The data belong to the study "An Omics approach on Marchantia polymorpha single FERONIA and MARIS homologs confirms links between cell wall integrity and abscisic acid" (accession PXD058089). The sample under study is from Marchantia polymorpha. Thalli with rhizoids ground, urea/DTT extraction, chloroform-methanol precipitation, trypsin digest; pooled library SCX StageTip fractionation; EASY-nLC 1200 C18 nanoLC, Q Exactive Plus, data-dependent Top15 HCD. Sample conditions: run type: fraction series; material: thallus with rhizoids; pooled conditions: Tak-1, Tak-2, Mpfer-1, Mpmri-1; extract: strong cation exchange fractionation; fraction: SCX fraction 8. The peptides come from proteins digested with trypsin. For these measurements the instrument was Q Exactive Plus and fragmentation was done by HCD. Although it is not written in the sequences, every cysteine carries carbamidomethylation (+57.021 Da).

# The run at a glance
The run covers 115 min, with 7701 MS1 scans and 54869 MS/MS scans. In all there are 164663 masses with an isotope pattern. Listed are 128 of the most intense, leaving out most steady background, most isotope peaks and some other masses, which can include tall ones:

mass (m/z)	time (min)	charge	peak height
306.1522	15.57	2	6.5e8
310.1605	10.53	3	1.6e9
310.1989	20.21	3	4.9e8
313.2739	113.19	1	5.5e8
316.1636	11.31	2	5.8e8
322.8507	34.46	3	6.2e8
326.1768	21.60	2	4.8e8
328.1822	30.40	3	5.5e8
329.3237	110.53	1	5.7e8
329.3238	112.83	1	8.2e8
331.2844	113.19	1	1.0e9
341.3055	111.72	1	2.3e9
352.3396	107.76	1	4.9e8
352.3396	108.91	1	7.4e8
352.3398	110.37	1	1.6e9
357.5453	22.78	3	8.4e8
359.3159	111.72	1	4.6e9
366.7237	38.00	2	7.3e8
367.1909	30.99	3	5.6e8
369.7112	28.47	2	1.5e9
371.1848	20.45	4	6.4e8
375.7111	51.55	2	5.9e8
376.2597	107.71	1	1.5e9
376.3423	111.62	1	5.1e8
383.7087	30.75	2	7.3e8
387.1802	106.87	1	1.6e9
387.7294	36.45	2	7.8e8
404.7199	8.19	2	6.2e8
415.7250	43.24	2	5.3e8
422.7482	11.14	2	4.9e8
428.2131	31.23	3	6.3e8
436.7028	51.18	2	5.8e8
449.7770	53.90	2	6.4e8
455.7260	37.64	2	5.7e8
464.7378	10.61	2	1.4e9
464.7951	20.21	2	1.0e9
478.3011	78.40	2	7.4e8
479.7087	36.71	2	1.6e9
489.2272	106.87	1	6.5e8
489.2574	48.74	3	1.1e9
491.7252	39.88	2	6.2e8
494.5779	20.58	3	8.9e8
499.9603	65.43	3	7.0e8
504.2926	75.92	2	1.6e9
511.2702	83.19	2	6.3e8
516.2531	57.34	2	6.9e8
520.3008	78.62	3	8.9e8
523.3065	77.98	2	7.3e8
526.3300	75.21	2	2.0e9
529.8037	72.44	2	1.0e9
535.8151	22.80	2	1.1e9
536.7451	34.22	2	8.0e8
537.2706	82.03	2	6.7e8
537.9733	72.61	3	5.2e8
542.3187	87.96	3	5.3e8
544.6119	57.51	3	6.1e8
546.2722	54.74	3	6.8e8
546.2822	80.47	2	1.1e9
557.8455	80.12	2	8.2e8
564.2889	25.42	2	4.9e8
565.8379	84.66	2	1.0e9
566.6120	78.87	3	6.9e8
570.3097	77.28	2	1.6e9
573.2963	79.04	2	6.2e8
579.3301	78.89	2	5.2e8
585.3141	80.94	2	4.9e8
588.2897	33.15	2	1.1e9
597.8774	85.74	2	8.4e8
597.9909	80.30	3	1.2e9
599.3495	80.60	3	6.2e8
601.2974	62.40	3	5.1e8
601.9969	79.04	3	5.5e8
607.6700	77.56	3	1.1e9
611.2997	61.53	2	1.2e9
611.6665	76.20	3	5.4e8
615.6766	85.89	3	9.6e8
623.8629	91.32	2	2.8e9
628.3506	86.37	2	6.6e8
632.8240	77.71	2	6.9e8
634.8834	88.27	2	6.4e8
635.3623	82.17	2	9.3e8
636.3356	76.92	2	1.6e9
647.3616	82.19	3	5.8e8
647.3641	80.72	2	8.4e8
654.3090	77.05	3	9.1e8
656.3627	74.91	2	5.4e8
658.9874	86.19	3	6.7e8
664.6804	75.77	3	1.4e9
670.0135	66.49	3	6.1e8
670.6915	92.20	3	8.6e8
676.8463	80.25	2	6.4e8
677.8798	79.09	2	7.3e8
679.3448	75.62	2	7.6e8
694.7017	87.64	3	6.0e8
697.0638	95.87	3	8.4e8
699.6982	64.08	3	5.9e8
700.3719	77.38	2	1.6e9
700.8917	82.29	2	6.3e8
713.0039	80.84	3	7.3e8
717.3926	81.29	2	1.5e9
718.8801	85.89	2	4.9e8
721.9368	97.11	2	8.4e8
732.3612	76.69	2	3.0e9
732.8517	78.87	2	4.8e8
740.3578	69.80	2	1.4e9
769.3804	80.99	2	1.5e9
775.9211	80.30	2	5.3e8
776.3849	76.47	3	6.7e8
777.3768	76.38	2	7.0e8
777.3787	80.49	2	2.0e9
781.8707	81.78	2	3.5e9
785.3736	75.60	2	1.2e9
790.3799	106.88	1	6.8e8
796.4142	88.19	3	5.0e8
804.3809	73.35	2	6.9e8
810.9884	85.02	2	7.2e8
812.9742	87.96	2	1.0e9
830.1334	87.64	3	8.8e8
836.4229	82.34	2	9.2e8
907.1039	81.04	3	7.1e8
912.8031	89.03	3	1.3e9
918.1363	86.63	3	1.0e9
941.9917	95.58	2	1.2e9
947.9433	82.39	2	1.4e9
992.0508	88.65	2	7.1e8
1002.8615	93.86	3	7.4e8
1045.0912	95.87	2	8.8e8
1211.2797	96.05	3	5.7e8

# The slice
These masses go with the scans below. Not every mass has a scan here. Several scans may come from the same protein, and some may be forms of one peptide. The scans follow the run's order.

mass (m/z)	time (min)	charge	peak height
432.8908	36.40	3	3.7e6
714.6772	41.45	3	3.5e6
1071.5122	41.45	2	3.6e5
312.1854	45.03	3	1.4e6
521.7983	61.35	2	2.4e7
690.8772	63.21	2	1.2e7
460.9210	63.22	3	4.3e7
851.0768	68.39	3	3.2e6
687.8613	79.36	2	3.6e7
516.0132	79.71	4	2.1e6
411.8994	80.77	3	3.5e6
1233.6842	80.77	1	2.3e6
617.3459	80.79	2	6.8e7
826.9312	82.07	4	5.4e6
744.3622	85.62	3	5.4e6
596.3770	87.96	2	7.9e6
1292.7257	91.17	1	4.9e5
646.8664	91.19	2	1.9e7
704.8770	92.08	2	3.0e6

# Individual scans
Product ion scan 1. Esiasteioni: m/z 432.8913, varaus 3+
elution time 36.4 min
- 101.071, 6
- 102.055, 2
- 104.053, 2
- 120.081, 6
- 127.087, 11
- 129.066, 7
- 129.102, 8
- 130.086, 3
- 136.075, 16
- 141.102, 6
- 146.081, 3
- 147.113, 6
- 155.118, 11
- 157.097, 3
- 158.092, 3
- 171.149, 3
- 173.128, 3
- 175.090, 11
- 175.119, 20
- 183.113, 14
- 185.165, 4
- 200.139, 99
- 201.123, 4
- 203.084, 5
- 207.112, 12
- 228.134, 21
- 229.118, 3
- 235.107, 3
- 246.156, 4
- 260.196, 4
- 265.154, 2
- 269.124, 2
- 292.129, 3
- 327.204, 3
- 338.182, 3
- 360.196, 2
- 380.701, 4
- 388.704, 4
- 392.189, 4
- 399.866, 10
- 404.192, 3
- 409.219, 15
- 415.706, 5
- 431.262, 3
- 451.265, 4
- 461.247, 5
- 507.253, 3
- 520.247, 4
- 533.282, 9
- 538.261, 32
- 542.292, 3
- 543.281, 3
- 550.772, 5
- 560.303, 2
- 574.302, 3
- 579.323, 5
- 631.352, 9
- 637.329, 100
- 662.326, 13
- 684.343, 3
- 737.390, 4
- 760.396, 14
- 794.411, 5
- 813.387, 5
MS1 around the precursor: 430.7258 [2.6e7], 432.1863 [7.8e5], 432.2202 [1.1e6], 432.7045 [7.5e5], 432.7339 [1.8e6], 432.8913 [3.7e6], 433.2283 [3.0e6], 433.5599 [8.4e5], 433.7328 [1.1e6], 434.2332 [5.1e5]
Proposed sequence: KGSMVAYQGDIK
Reliability: 0.80
Source protein: Altered inheritance of mitochondria protein 24, mitochondrial (Mp_7g15440, A0AAF6BZW3), if the peptide is right
Peak assignments:
y1	147.113
y2	260.196
y5	560.303
y7	794.411
b4	404.192
b6	574.302
y1-H2O	129.102
y1-NH3	130.086
y5-H2O	542.292
y5-NH3	543.281
y7-H2O^2	388.704
imm. Q	101.071
imm. M	104.053
imm. Y	136.075

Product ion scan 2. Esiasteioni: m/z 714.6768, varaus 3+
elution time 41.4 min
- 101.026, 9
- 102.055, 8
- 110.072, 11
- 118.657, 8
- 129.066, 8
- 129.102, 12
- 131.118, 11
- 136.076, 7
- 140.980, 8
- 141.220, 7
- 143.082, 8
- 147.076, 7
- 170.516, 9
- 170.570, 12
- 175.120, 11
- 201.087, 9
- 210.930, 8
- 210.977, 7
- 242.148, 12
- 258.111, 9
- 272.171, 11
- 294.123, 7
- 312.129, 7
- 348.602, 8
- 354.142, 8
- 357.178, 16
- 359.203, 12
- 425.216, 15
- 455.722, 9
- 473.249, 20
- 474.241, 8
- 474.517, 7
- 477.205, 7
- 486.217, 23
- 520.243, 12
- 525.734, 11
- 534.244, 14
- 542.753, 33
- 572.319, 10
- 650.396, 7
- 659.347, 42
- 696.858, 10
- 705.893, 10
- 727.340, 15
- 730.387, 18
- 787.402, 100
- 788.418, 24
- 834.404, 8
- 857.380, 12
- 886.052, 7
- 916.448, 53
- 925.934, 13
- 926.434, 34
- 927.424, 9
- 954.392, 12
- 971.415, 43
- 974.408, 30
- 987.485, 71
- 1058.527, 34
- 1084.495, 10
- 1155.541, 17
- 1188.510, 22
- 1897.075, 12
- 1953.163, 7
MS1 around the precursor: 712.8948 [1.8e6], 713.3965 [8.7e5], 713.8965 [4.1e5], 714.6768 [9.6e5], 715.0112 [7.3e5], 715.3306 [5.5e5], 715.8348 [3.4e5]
Proposed sequence: SSHLSSSNGNLAAEGASVNSPR
Reliability: 0.99
Source protein: Uncharacterized protein (AXG93_4324s1200, A0A176W164)
Peak assignments:
y1	175.120
y2	272.171
y3	359.203
y4	473.249
y5	572.319
y6	659.347
y7	730.387
y8	787.402
y9	916.448
y10	987.485
y11	1058.527
b3	312.129
b4	425.216
b9	857.380
b10	971.415
b10^2	486.217
b11	1084.495
b11^2	542.753
b12	1155.541
y7-NH3^2	357.178
b3-H2O	294.123
b10-NH3	954.392
b10-H2O^2	477.205
b11-NH3^2	534.244
b20-NH3^2	927.424
a2	147.076
int GA	129.066
int AA	143.082
int AE	201.087
int AEG	258.111
imm. E	102.055
imm. H	110.072

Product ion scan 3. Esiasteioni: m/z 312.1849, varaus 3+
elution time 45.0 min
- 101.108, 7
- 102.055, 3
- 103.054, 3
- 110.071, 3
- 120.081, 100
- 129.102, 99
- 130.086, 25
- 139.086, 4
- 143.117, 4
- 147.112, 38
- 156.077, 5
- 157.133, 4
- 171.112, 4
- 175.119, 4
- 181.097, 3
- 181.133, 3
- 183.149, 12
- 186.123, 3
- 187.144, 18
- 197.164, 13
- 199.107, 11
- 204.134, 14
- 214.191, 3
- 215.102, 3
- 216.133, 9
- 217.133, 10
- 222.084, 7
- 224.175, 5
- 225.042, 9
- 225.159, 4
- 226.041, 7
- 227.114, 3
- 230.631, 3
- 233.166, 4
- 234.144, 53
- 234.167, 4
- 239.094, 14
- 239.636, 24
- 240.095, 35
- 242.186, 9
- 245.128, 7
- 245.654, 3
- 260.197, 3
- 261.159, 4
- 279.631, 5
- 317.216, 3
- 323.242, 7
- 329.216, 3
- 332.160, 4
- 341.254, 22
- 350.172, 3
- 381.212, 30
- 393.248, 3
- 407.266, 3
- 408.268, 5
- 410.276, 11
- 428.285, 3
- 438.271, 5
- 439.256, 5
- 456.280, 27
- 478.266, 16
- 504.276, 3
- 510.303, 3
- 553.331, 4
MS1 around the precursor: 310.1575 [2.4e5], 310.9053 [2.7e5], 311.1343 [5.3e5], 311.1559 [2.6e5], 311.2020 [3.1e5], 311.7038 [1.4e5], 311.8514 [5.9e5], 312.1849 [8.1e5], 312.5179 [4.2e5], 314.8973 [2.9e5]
Proposed sequence: not identified

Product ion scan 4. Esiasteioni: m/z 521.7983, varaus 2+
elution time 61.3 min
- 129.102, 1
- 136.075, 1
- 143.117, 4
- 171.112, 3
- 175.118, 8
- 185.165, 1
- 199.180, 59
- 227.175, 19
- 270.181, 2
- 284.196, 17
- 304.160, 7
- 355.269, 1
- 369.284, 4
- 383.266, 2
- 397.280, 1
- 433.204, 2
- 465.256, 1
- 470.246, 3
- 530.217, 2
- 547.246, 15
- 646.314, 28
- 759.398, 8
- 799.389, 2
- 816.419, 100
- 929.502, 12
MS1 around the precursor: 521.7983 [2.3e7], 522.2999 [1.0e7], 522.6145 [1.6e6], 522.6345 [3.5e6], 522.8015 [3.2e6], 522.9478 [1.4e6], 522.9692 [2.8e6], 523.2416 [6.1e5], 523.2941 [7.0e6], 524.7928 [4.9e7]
Proposed sequence: LLGLVNEER
Reliability: 0.99
Source protein: aldehyde dehydrogenase (NAD(+)) (AXG93_4697s1420, A0A176VR80)
Peak assignments:
y1	175.118
y2	304.160
y3	433.204
y4	547.246
y5	646.314
y6	759.398
y7	816.419
y8	929.502
y8^2	465.256
b2	227.175
b3	284.196
b4	397.280
y4-NH3	530.217
y7-NH3	799.389
a2	199.180
a4	369.284
int LG-CO	143.117
int LG	171.112
int GLV	270.181
int LGLV	383.266

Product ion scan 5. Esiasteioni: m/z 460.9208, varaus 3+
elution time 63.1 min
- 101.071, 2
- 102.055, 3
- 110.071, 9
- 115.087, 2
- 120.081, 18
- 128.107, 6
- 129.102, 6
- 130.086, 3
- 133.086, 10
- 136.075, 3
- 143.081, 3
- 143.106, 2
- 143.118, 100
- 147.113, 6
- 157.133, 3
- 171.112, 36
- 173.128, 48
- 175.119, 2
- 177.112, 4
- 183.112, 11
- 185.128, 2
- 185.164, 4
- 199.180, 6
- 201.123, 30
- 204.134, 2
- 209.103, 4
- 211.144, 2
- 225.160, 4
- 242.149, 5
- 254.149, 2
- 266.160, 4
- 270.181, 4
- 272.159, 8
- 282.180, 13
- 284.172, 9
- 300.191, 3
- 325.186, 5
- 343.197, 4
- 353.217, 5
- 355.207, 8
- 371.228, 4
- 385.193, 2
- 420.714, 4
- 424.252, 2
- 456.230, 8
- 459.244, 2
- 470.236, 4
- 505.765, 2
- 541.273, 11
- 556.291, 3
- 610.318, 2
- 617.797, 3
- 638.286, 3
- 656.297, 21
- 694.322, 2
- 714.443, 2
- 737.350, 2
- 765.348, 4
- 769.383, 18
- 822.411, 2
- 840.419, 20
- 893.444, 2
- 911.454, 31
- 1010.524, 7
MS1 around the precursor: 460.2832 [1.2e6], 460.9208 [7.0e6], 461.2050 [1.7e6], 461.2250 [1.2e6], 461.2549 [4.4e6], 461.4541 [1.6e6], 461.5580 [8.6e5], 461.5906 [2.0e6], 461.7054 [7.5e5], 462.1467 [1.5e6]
Proposed sequence: GIVTVAALDADAHK
Reliability: 0.99
Source protein: protein disulfide-isomerase (AXG93_1793s1430, A0A176WGK3)
Peak assignments:
y1	147.113
y2	284.172
y3	355.207
y4	470.236
y5	541.273
y6	656.297
y7	769.383
y7^2	385.193
y8	840.419
y8^2	420.714
y9	911.454
y9^2	456.230
y10	1010.524
y10^2	505.765
y11^2	556.291
b2	171.112
b3	270.181
b4	371.228
y1-H2O	129.102
y1-NH3	130.086
y2-H2O	266.160
y6-H2O	638.286
y8-H2O	822.411
y9-H2O	893.444
b4-H2O	353.217
a2	143.118
int AA-CO	115.087
int AA	143.081
int AL-CO	157.133
int VT-CO	173.128
int VT-H2O	183.112
int AL	185.128
int VT	201.123
int AH	209.103
int VAA	242.149
int TVA-H2O	254.149
int TVA	272.159
int VTV-H2O	282.180
int VTV	300.191
int TVAA	343.197
imm. H	110.071

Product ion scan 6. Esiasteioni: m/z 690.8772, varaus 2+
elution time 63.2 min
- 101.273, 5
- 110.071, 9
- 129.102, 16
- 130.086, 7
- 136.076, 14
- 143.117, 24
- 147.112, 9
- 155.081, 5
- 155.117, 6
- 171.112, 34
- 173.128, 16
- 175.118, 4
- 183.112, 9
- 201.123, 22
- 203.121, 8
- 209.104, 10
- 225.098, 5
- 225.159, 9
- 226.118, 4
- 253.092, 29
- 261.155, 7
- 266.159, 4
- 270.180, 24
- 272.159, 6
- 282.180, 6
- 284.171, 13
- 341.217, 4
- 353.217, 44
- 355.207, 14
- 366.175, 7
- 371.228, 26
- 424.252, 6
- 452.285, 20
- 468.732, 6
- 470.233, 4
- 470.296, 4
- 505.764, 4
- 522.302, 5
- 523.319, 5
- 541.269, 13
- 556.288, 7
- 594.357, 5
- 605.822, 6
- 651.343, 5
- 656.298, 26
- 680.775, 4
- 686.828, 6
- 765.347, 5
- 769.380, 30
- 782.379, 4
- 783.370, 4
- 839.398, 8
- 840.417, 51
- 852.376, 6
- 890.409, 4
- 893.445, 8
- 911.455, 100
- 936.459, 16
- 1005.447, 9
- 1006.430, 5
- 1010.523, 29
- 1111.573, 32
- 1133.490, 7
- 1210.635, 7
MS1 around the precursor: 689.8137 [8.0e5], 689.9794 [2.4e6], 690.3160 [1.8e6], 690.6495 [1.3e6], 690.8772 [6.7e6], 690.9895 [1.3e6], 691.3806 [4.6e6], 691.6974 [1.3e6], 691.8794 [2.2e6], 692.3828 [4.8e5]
Same neutral mass as scan 5, in a different charge state and at about the same time. Recurring here: that scan's y5, y6, y7, y8, y9, y10, y10^2 and y11^2.
Proposed sequence: GIVTVAALDADAHK
Reliability: 0.99
Source protein: protein disulfide-isomerase (AXG93_1793s1430, A0A176WGK3)
Peak assignments:
y1	147.112
y2	284.171
y3	355.207
y4	470.233
y5	541.269
y6	656.298
y7	769.380
y8	840.417
y9	911.455
y10	1010.523
y10^2	505.764
y11	1111.573
y11^2	556.288
y12	1210.635
y12^2	605.822
b2	171.112
b3	270.180
b4	371.228
b5	470.296
y1-H2O	129.102
y1-NH3	130.086
y2-H2O	266.159
y9-H2O	893.445
b4-H2O	353.217
b5-H2O	452.285
b6-H2O	523.319
b7-H2O	594.357
a2	143.117
int VT-CO	173.128
int VT-H2O	183.112
int VT	201.123
int AH	209.104
int TVA	272.159
imm. H	110.071
Likely also present: VMQRPYDDQPGMEIYAR (3+), giving y1 175.118, y4 522.302, y5 651.343, y6 782.379, b7 890.409, y8 936.459, b8 1005.447

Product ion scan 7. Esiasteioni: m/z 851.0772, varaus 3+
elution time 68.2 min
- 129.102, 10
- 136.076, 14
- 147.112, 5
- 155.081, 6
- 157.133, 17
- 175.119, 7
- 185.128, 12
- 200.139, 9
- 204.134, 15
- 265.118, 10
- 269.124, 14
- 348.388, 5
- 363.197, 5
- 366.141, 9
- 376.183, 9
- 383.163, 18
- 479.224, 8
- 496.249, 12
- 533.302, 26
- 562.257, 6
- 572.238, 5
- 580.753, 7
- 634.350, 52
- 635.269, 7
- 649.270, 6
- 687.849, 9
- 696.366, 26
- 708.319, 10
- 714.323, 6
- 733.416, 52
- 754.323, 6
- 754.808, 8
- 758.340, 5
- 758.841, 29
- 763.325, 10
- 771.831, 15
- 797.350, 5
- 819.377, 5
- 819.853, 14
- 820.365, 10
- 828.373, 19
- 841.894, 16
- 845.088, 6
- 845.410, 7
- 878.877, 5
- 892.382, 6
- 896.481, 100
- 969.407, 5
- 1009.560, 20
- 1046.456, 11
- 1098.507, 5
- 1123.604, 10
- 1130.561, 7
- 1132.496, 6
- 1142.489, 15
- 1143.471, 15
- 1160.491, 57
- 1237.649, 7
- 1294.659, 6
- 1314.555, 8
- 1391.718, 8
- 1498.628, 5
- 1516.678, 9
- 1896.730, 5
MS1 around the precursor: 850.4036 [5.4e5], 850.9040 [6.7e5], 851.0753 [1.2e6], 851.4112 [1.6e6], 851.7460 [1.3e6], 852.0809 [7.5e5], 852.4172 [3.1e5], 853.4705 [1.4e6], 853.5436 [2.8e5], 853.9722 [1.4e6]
Proposed sequence: EYGERPEANNPGNNLYVTGLSTR
Reliability: 0.99
Source protein: RRM domain-containing protein (Mp_3g15540, A0AAF6B149)
Peak assignments:
y1	175.119
y3	363.197
y5	533.302
y6	634.350
y7	733.416
y8	896.481
y9	1009.560
y10	1123.604
y11	1237.649
y12	1294.659
y13	1391.718
y13^2	696.366
b5	635.269
b9	1046.456
b10	1160.491
b10^2	580.753
b12	1314.555
b14^2	771.831
b15^2	828.373
y13-NH3^2	687.849
b6-H2O	714.323
b10-H2O	1142.489
b10-NH3	1143.471
b10-NH3^2	572.238
b12-NH3^2	649.270
b14-NH3^2	763.325
b15-H2O^2	819.377
b15-NH3^2	819.853
a2	265.118
a10	1132.496
prec-NH3^3	845.410
int PG	155.081
int NPG	269.124
int NNPG	383.163
int PGNNL	496.249
imm. Y	136.076

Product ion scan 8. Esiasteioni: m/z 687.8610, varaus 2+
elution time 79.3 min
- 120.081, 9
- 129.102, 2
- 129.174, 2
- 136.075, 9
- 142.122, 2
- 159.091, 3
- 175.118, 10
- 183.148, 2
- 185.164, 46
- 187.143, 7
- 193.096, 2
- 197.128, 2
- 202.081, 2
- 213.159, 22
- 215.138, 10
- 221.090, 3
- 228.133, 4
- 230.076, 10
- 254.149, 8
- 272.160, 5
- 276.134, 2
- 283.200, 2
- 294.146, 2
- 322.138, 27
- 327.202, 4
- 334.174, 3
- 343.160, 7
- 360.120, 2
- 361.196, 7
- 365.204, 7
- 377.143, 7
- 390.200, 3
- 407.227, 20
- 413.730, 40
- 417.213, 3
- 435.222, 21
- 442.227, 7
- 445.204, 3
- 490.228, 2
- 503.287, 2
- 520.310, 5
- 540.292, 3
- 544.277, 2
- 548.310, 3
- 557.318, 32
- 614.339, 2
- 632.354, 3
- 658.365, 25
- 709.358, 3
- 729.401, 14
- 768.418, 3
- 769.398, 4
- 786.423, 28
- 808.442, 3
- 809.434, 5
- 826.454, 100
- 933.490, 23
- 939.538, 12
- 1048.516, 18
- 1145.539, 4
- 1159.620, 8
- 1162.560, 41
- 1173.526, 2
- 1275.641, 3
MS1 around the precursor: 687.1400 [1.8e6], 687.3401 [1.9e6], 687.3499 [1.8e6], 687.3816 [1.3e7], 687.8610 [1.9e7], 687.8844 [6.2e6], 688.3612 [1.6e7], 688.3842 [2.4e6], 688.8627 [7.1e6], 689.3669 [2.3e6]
Proposed sequence: VLNDFQTPVWR
Reliability: 0.99
Source protein: Uncharacterized protein (AXG93_1520s1340, A0A176VGI3)
Peak assignments:
y1	175.118
y2	361.196
y4	557.318
y5	658.365
y6	786.423
y7	933.490
y8	1048.516
y9	1162.560
y10	1275.641
b2	213.159
b3	327.202
b4	442.227
y4-NH3	540.292
y6-H2O	768.418
y6-NH3	769.398
y9-NH3	1145.539
a2	185.164
int PV	197.128
int ND-CO	202.081
int LN	228.133
int ND	230.076
int FQ	276.134
int LND	343.160
int NDF	377.143
int LNDF	490.228
imm. F	120.081
imm. W	159.091
Likely also present: ITGYLPPGGPFVR (2+), giving b2 215.138, b3 272.160, b4 435.222, y7 729.401, y8 826.454, y9 939.538, y11 1159.620

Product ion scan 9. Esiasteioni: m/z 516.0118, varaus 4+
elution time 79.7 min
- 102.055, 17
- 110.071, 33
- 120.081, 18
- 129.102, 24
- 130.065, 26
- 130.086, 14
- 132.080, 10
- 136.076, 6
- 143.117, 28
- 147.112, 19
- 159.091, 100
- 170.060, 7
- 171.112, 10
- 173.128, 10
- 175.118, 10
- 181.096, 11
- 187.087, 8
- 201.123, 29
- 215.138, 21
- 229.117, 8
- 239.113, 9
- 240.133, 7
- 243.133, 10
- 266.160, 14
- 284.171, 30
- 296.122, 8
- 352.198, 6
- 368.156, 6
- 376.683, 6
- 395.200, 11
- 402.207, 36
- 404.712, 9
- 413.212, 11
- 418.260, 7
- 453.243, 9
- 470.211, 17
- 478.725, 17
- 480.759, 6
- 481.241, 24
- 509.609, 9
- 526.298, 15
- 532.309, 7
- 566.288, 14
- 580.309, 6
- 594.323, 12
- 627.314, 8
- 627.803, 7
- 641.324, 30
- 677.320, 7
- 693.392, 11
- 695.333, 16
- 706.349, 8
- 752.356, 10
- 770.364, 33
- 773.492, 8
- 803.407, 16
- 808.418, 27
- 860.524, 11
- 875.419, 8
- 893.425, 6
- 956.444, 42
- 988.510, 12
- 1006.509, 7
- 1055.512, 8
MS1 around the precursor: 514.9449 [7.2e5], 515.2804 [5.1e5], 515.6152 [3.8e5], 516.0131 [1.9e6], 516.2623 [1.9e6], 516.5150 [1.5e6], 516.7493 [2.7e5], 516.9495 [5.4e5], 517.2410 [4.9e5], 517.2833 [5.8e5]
Proposed sequence: LETHIVDPTVWEDIEHK
Reliability: 0.99
Source protein: Uncharacterized protein (AXG93_4324s1200, A0A176W164)
Peak assignments:
y1	147.112
y2	284.171
y3	413.212
y4	526.298
y5	641.324
y6	770.364
y7	956.444
y7^2	478.725
y8	1055.512
y10^2	627.314
b2	243.133
b4	481.241
b5	594.323
b6	693.392
b7	808.418
b7^2	404.712
b8^2	453.243
b9	1006.509
y1-H2O	129.102
y1-NH3	130.086
y2-H2O	266.160
y3-H2O	395.200
y6-H2O	752.356
y6-H2O^2	376.683
y7-NH3^2	470.211
b9-H2O	988.510
a2	215.138
int TV-CO	173.128
int TV	201.123
int DI	229.117
int TH	239.113
int THI	352.198
int ETH	368.156
imm. E	102.055
imm. H	110.071
imm. W	159.091

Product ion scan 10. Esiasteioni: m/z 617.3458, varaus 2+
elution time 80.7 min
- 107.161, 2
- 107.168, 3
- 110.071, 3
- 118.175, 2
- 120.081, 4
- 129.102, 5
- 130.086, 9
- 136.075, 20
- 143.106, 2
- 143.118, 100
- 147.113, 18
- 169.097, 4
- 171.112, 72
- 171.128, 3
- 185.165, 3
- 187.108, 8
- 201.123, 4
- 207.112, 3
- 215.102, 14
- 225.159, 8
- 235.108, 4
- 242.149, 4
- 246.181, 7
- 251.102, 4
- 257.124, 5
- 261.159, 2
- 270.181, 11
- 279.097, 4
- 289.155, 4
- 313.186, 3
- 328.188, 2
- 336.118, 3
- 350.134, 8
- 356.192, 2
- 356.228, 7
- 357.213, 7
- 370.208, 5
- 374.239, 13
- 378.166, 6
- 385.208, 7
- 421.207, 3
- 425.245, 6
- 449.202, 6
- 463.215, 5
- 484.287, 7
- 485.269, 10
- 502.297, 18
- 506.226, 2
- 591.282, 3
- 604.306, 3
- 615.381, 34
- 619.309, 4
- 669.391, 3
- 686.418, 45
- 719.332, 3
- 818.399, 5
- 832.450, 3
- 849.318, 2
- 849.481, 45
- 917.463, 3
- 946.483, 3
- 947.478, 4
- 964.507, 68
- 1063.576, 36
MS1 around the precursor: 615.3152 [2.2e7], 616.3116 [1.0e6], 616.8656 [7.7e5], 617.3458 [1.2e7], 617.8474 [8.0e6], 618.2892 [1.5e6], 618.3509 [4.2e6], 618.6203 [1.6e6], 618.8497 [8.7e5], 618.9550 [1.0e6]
Proposed sequence: GIVDYALQQVK
Reliability: 0.99
Source protein: protein disulfide-isomerase (AXG93_1793s1430, A0A176WGK3)
Peak assignments:
y1	147.113
y2	246.181
y3	374.239
y4	502.297
y5	615.381
y6	686.418
y7	849.481
y7^2	425.245
y8	964.507
y9	1063.576
b2	171.112
b3	270.181
b4	385.208
b6	619.309
y1-H2O	129.102
y1-NH3	130.086
y3-H2O	356.228
y3-NH3	357.213
y4-H2O	484.287
y4-NH3	485.269
y6-NH3	669.391
y7-NH3	832.450
y8-NH3	947.478
a2	143.118
int VD-CO	187.108
int YA-CO	207.112
int VD	215.102
int YA	235.108
int LQ	242.149
int DY-CO	251.102
int QQ	257.124
int DY	279.097
int ALQ	313.186
int IVD	328.188
int DYA	350.134
int QQV	356.192
int LQQ	370.208
int VDY	378.166
int VDYA	449.202
int DYAL	463.215
imm. Y	136.075

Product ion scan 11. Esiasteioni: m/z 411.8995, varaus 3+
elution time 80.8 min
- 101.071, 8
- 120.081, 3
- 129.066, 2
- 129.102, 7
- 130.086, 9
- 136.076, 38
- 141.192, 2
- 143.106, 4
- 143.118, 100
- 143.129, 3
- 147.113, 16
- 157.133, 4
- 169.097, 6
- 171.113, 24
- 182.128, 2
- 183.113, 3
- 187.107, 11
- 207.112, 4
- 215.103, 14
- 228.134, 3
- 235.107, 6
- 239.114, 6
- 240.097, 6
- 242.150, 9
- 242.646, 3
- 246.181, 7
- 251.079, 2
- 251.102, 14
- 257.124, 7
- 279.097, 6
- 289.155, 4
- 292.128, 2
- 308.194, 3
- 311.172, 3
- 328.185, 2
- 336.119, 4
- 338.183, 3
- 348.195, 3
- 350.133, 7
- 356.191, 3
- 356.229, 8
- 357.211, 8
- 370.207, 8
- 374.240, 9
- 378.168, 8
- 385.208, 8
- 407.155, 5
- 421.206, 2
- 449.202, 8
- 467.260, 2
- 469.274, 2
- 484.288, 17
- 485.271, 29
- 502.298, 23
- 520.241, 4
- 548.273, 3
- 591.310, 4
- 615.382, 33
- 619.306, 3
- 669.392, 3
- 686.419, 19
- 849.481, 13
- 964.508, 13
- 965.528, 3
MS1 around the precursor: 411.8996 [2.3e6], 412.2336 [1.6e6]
The same neutral mass as scan 10, in a different charge state and at about the same time. The peaks in common include scan 10's y1, y2, y3, y4, y5, y6, y7 and y8.
Proposed sequence: GIVDYALQQVK
Reliability: 0.99
Source protein: protein disulfide-isomerase (AXG93_1793s1430, A0A176WGK3)
Peak assignments:
y1	147.113
y2	246.181
y3	374.240
y4	502.298
y5	615.382
y5^2	308.194
y6	686.419
y7	849.481
y8	964.508
b2	171.113
b4	385.208
b5	548.273
b6	619.306
y1-H2O	129.102
y1-NH3	130.086
y3-H2O	356.229
y3-NH3	357.211
y4-H2O	484.288
y4-NH3	485.271
y6-NH3	669.392
a2	143.118
a6	591.310
int VD-CO	187.107
int YA-CO	207.112
int VD	215.103
int QV	228.134
int YA	235.107
int LQ	242.150
int DY-CO	251.102
int QQ	257.124
int DY	279.097
int IVD	328.185
int DYA	350.133
int QQV	356.191
int LQQ	370.207
int VDY	378.168
int VDYA	449.202
int LQQV	469.274
imm. Q	101.071
imm. Y	136.076

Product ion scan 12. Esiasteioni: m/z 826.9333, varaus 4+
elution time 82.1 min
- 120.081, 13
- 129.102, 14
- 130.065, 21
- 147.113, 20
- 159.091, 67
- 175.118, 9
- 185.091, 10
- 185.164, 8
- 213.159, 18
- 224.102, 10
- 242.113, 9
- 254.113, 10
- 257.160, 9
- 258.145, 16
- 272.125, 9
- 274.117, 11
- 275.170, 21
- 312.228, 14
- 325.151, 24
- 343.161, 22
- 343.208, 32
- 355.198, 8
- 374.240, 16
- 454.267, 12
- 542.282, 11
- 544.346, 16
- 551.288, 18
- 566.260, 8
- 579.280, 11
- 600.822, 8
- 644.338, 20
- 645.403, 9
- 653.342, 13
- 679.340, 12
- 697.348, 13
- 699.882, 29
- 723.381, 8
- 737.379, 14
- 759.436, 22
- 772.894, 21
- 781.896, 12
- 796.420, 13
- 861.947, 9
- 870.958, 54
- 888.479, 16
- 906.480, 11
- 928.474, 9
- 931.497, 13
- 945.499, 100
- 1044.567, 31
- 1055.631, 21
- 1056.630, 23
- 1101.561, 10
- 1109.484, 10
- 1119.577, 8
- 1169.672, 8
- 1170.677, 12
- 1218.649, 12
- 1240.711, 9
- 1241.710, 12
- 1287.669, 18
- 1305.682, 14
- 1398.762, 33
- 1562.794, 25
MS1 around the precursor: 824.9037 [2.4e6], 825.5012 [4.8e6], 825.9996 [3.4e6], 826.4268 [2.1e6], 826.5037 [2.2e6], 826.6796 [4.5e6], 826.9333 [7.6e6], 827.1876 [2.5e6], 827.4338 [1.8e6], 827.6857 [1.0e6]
Proposed sequence: IEQAHPVGVTSVSWAPSSAPGSLVGENTGLVQK as its M+2 isotope
Reliability: 0.99
Source protein: Uncharacterized protein (AXG93_1520s1340, A0A176VGI3)
Peak assignments:
y1	147.113
y2	275.170
y3	374.240
y5	544.346
y7	759.436
y8	888.479
y9	945.499
y10	1044.567
y14	1398.762
y14^2	699.882
y18^2	870.958
y19^2	906.480
b9	931.497
b11	1119.577
b12	1218.649
b13	1305.682
b13^2	653.342
b15	1562.794
b15^2	781.896
y1-H2O	129.102
y2-H2O	257.160
y2-NH3	258.145
y9-NH3	928.474
y18-H2O^2	861.947
b11-H2O	1101.561
b11-H2O^2	551.288
b12-H2O^2	600.822
b13-H2O	1287.669
b13-H2O^2	644.338
b14-H2O^2	737.379
b15-H2O^2	772.894
int PS	185.091
int LV-CO	185.164
int LV	213.159
int PGS-H2O	224.102
int PGS	242.113
int PSS-H2O	254.113
int PSS	272.125
int SW	274.117
int APSS	343.161
int PGSL	355.198
int PVGVT	454.267
imm. W	159.091

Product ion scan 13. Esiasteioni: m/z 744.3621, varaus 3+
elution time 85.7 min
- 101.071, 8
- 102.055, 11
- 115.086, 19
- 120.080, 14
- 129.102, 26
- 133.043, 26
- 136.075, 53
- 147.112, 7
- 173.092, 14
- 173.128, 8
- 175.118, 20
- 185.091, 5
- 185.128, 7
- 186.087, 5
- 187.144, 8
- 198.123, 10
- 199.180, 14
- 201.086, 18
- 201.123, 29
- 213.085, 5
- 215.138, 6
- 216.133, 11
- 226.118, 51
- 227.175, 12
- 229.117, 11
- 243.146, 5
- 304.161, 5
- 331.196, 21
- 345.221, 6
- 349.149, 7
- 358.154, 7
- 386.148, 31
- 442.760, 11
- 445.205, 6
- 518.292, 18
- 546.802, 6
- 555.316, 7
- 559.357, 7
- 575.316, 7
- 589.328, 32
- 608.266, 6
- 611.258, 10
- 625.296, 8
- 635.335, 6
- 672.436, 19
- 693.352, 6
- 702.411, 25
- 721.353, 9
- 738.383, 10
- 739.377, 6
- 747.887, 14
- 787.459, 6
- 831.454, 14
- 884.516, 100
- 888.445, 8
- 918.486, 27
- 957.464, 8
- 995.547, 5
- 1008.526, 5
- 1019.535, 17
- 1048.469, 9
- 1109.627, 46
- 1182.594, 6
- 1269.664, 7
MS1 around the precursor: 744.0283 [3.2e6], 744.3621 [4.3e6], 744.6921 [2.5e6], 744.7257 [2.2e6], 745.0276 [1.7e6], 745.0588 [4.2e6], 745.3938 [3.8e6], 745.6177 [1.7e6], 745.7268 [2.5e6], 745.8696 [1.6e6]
Proposed sequence: DLSKPAFECYTSEIATLER as its M+1 isotope
Reliability: 0.99
Source protein: aldehyde dehydrogenase (NAD(+)) (AXG93_4697s1420, A0A176VR80)
Peak assignments:
y1	175.118
y2	304.161
y4	518.292
y5	589.328
y6	702.411
y7	831.454
y8	918.486
y9	1019.535
y10	1182.594
b2	229.117
b8	888.445
b9	1048.469
a2	201.123
int PAFE	445.205
imm. E	102.055
imm. F	120.080
imm. C(cam)	133.043
imm. Y	136.075

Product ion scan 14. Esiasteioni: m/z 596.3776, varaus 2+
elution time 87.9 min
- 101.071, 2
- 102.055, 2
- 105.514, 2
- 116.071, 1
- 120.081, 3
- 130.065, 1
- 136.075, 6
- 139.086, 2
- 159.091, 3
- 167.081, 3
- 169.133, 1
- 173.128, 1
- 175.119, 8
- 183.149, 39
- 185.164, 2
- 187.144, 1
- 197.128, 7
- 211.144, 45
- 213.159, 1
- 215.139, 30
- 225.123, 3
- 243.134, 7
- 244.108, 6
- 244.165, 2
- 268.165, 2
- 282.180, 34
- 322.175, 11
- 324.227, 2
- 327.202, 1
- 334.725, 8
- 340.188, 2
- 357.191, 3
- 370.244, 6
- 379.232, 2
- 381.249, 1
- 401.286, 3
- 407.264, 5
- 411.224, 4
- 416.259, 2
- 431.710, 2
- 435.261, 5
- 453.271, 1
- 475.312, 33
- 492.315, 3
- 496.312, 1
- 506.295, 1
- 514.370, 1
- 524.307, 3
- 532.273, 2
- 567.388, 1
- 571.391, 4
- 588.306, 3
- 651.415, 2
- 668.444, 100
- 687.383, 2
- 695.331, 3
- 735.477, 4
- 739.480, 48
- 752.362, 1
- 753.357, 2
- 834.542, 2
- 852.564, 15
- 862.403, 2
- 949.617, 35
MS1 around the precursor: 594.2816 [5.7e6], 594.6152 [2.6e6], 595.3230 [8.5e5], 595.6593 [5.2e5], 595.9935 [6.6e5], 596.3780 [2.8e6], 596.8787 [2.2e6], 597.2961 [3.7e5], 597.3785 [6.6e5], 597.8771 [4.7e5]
Proposed sequence: ELPLAPGILLR
Reliability: 0.99
Source protein: Uncharacterized protein (AXG93_4324s1200, A0A176W164)
Peak assignments:
y1	175.119
y3	401.286
y4	514.370
y5	571.391
y6	668.444
y6^2	334.725
y7	739.480
y7^2	370.244
y8	852.564
y9	949.617
y9^2	475.312
b2	243.134
b3	340.188
b4	453.271
b5	524.307
y6-NH3	651.415
b2-H2O	225.123
b3-H2O	322.175
b4-H2O	435.261
b5-H2O	506.295
a1	102.055
a2	215.139
a5	496.312
int LP-CO	183.149
int LP	211.144
int PGI	268.165
int PLA	282.180
int LPL	324.227
int PLAP	379.232
int PGIL	381.249

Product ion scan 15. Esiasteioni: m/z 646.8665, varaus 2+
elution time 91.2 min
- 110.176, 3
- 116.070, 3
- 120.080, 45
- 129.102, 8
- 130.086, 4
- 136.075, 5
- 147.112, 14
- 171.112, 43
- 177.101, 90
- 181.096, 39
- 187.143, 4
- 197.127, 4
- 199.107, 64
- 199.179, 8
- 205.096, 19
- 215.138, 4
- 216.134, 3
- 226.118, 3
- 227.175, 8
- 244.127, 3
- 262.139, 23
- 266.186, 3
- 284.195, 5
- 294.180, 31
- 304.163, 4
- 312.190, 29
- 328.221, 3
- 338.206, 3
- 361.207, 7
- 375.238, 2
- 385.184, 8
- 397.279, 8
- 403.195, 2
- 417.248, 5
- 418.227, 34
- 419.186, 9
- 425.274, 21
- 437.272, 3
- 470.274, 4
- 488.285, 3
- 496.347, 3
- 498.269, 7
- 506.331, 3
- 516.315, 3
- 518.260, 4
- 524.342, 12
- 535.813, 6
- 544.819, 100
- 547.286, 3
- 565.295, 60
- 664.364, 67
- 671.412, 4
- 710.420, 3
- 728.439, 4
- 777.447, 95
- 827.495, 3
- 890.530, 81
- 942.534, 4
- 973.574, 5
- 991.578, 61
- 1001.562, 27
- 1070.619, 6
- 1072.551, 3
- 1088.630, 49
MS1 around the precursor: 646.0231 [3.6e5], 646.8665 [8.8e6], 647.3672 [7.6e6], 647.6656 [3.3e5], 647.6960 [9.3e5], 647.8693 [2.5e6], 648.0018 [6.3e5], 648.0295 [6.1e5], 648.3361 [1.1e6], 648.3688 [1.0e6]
Proposed sequence: GFPTILVFGVDK
Reliability: 0.99
Source protein: protein disulfide-isomerase (AXG93_1793s1430, A0A176WGK3)
Peak assignments:
y1	147.112
y2	262.139
y3	361.207
y4	418.227
y5	565.295
y6	664.364
y7	777.447
y8	890.530
y9	991.578
y10	1088.630
y10^2	544.819
b2	205.096
b4	403.195
y1-H2O	129.102
y1-NH3	130.086
y2-H2O	244.127
y5-H2O	547.286
y9-H2O	973.574
y10-H2O	1070.619
y10-H2O^2	535.813
b4-H2O	385.184
b5-H2O	498.269
b7-H2O	710.420
a2	177.101
int PT-CO	171.112
int PT-H2O	181.096
int TI-CO	187.143
int TI-H2O	197.127
int PT	199.107
int IL-CO	199.179
int TI	215.138
int IL	227.175
int PTI-H2O	294.180
int VFG	304.163
int PTI	312.190
int TIL	328.221
int LVFG	417.248
int PTIL	425.274
int PTILV	524.342
int PTILVF	671.412
imm. F	120.080

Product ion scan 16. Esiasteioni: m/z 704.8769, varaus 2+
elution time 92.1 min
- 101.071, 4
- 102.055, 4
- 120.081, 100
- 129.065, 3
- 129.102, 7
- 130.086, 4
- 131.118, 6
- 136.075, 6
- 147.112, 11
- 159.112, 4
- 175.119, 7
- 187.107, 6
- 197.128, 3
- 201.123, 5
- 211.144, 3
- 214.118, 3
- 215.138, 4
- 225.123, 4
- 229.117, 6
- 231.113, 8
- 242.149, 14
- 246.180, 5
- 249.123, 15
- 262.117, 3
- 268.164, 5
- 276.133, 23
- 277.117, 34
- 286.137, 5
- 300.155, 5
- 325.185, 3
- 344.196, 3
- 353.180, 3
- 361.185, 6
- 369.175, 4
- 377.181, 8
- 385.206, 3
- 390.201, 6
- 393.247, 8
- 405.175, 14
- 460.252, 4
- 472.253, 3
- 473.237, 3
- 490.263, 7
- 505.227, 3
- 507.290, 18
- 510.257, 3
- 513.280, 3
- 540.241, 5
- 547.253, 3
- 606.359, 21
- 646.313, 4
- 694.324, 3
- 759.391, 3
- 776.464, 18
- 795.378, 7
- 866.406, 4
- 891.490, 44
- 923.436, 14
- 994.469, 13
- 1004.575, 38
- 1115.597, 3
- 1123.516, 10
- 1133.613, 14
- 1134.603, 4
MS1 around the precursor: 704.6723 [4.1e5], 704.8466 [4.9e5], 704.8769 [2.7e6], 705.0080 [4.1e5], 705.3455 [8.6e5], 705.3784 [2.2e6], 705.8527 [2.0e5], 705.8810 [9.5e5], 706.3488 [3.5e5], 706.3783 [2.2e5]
Proposed sequence: GAFELDAVVNFVK
Reliability: 0.99
Source protein: protein disulfide-isomerase (AXG93_1793s1430, A0A176WGK3)
Peak assignments:
y1	147.112
y2	246.180
y3	393.247
y4	507.290
y5	606.359
y7	776.464
y8	891.490
y9	1004.575
y10	1133.613
b2	129.065
b3	276.133
b4	405.175
y1-H2O	129.102
y1-NH3	130.086
y4-NH3	490.263
y10-H2O	1115.597
a2	101.071
a4	377.181
int LD-CO	201.123
int VN	214.118
int LD	229.117
int FE-CO	249.123
int NF	262.117
int FE	277.117
int DAV	286.137
int LDA	300.155
int VNF	361.185
int DAVV	385.206
int FEL	390.201
int VVNF	460.252
int FELD	505.227
imm. E	102.055
imm. F	120.081
Likely also present: VSVEAGATFGWER (2+), giving y1 175.119, b2 187.107, y5 694.324, y6 795.378, y7 866.406, y8 923.436, y9 994.469, y10 1123.516

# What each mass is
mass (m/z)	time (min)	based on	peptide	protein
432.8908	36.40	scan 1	KGSMVAYQGDIK (uncertain)	Altered inheritance of mitochondria protein 24, mitochondrial (A0AAF6BZW3), if the peptide is right
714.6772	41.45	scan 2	SSHLSSSNGNLAAEGASVNSPR	Uncharacterized protein (A0A176W164)
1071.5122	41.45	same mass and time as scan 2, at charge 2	SSHLSSSNGNLAAEGASVNSPR	Uncharacterized protein (A0A176W164)
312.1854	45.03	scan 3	not assigned	-
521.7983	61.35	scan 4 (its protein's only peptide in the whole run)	LLGLVNEER	aldehyde dehydrogenase (NAD(+)) (A0A176VR80) (rests on one peptide)
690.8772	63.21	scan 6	GIVTVAALDADAHK	protein disulfide-isomerase (A0A176WGK3)
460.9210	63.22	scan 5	GIVTVAALDADAHK	protein disulfide-isomerase (A0A176WGK3)
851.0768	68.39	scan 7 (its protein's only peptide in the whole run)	EYGERPEANNPGNNLYVTGLSTR	RRM domain-containing protein (A0AAF6B149) (rests on one peptide)
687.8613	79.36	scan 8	VLNDFQTPVWR	Uncharacterized protein (A0A176VGI3)
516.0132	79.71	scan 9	LETHIVDPTVWEDIEHK	Uncharacterized protein (A0A176W164)
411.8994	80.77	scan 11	GIVDYALQQVK	protein disulfide-isomerase (A0A176WGK3)
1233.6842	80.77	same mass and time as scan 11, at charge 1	GIVDYALQQVK	protein disulfide-isomerase (A0A176WGK3)
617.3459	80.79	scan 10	GIVDYALQQVK	protein disulfide-isomerase (A0A176WGK3)
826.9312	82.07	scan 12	IEQAHPVGVTSVSWAPSSAPGSLVGENTGLVQK as its M+2 isotope	Uncharacterized protein (A0A176VGI3)
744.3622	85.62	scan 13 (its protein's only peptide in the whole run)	DLSKPAFECYTSEIATLER as its M+1 isotope	aldehyde dehydrogenase (NAD(+)) (A0A176VR80) (rests on one peptide)
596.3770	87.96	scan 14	ELPLAPGILLR	Uncharacterized protein (A0A176W164)
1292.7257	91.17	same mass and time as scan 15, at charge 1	GFPTILVFGVDK	protein disulfide-isomerase (A0A176WGK3)
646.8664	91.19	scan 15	GFPTILVFGVDK	protein disulfide-isomerase (A0A176WGK3)
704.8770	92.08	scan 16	GAFELDAVVNFVK	protein disulfide-isomerase (A0A176WGK3)

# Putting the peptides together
- Scans 2, 9 and 14: 3 peptides of Uncharacterized protein (AXG93_4324s1200, A0A176W164). These scans cover residues 162-178, 415-425 and 470-491 of its 1353 residues.
- Scans 4 and 13: 2 peptides of aldehyde dehydrogenase (NAD(+)) (AXG93_4697s1420, A0A176VR80). These scans cover residues 224-242 and 467-475 of its 648 residues.
- Scans 5, 6, 10, 11, 15 and 16: 4 peptides of protein disulfide-isomerase (AXG93_1793s1430, A0A176WGK3). These scans cover residues 80-93, 127-137, 230-241 and 367-379 of its 431 residues.
- Scans 8 and 12: 2 peptides of Uncharacterized protein (AXG93_1520s1340, A0A176VGI3). These scans cover residues 150-182 and 258-268 of its 335 residues.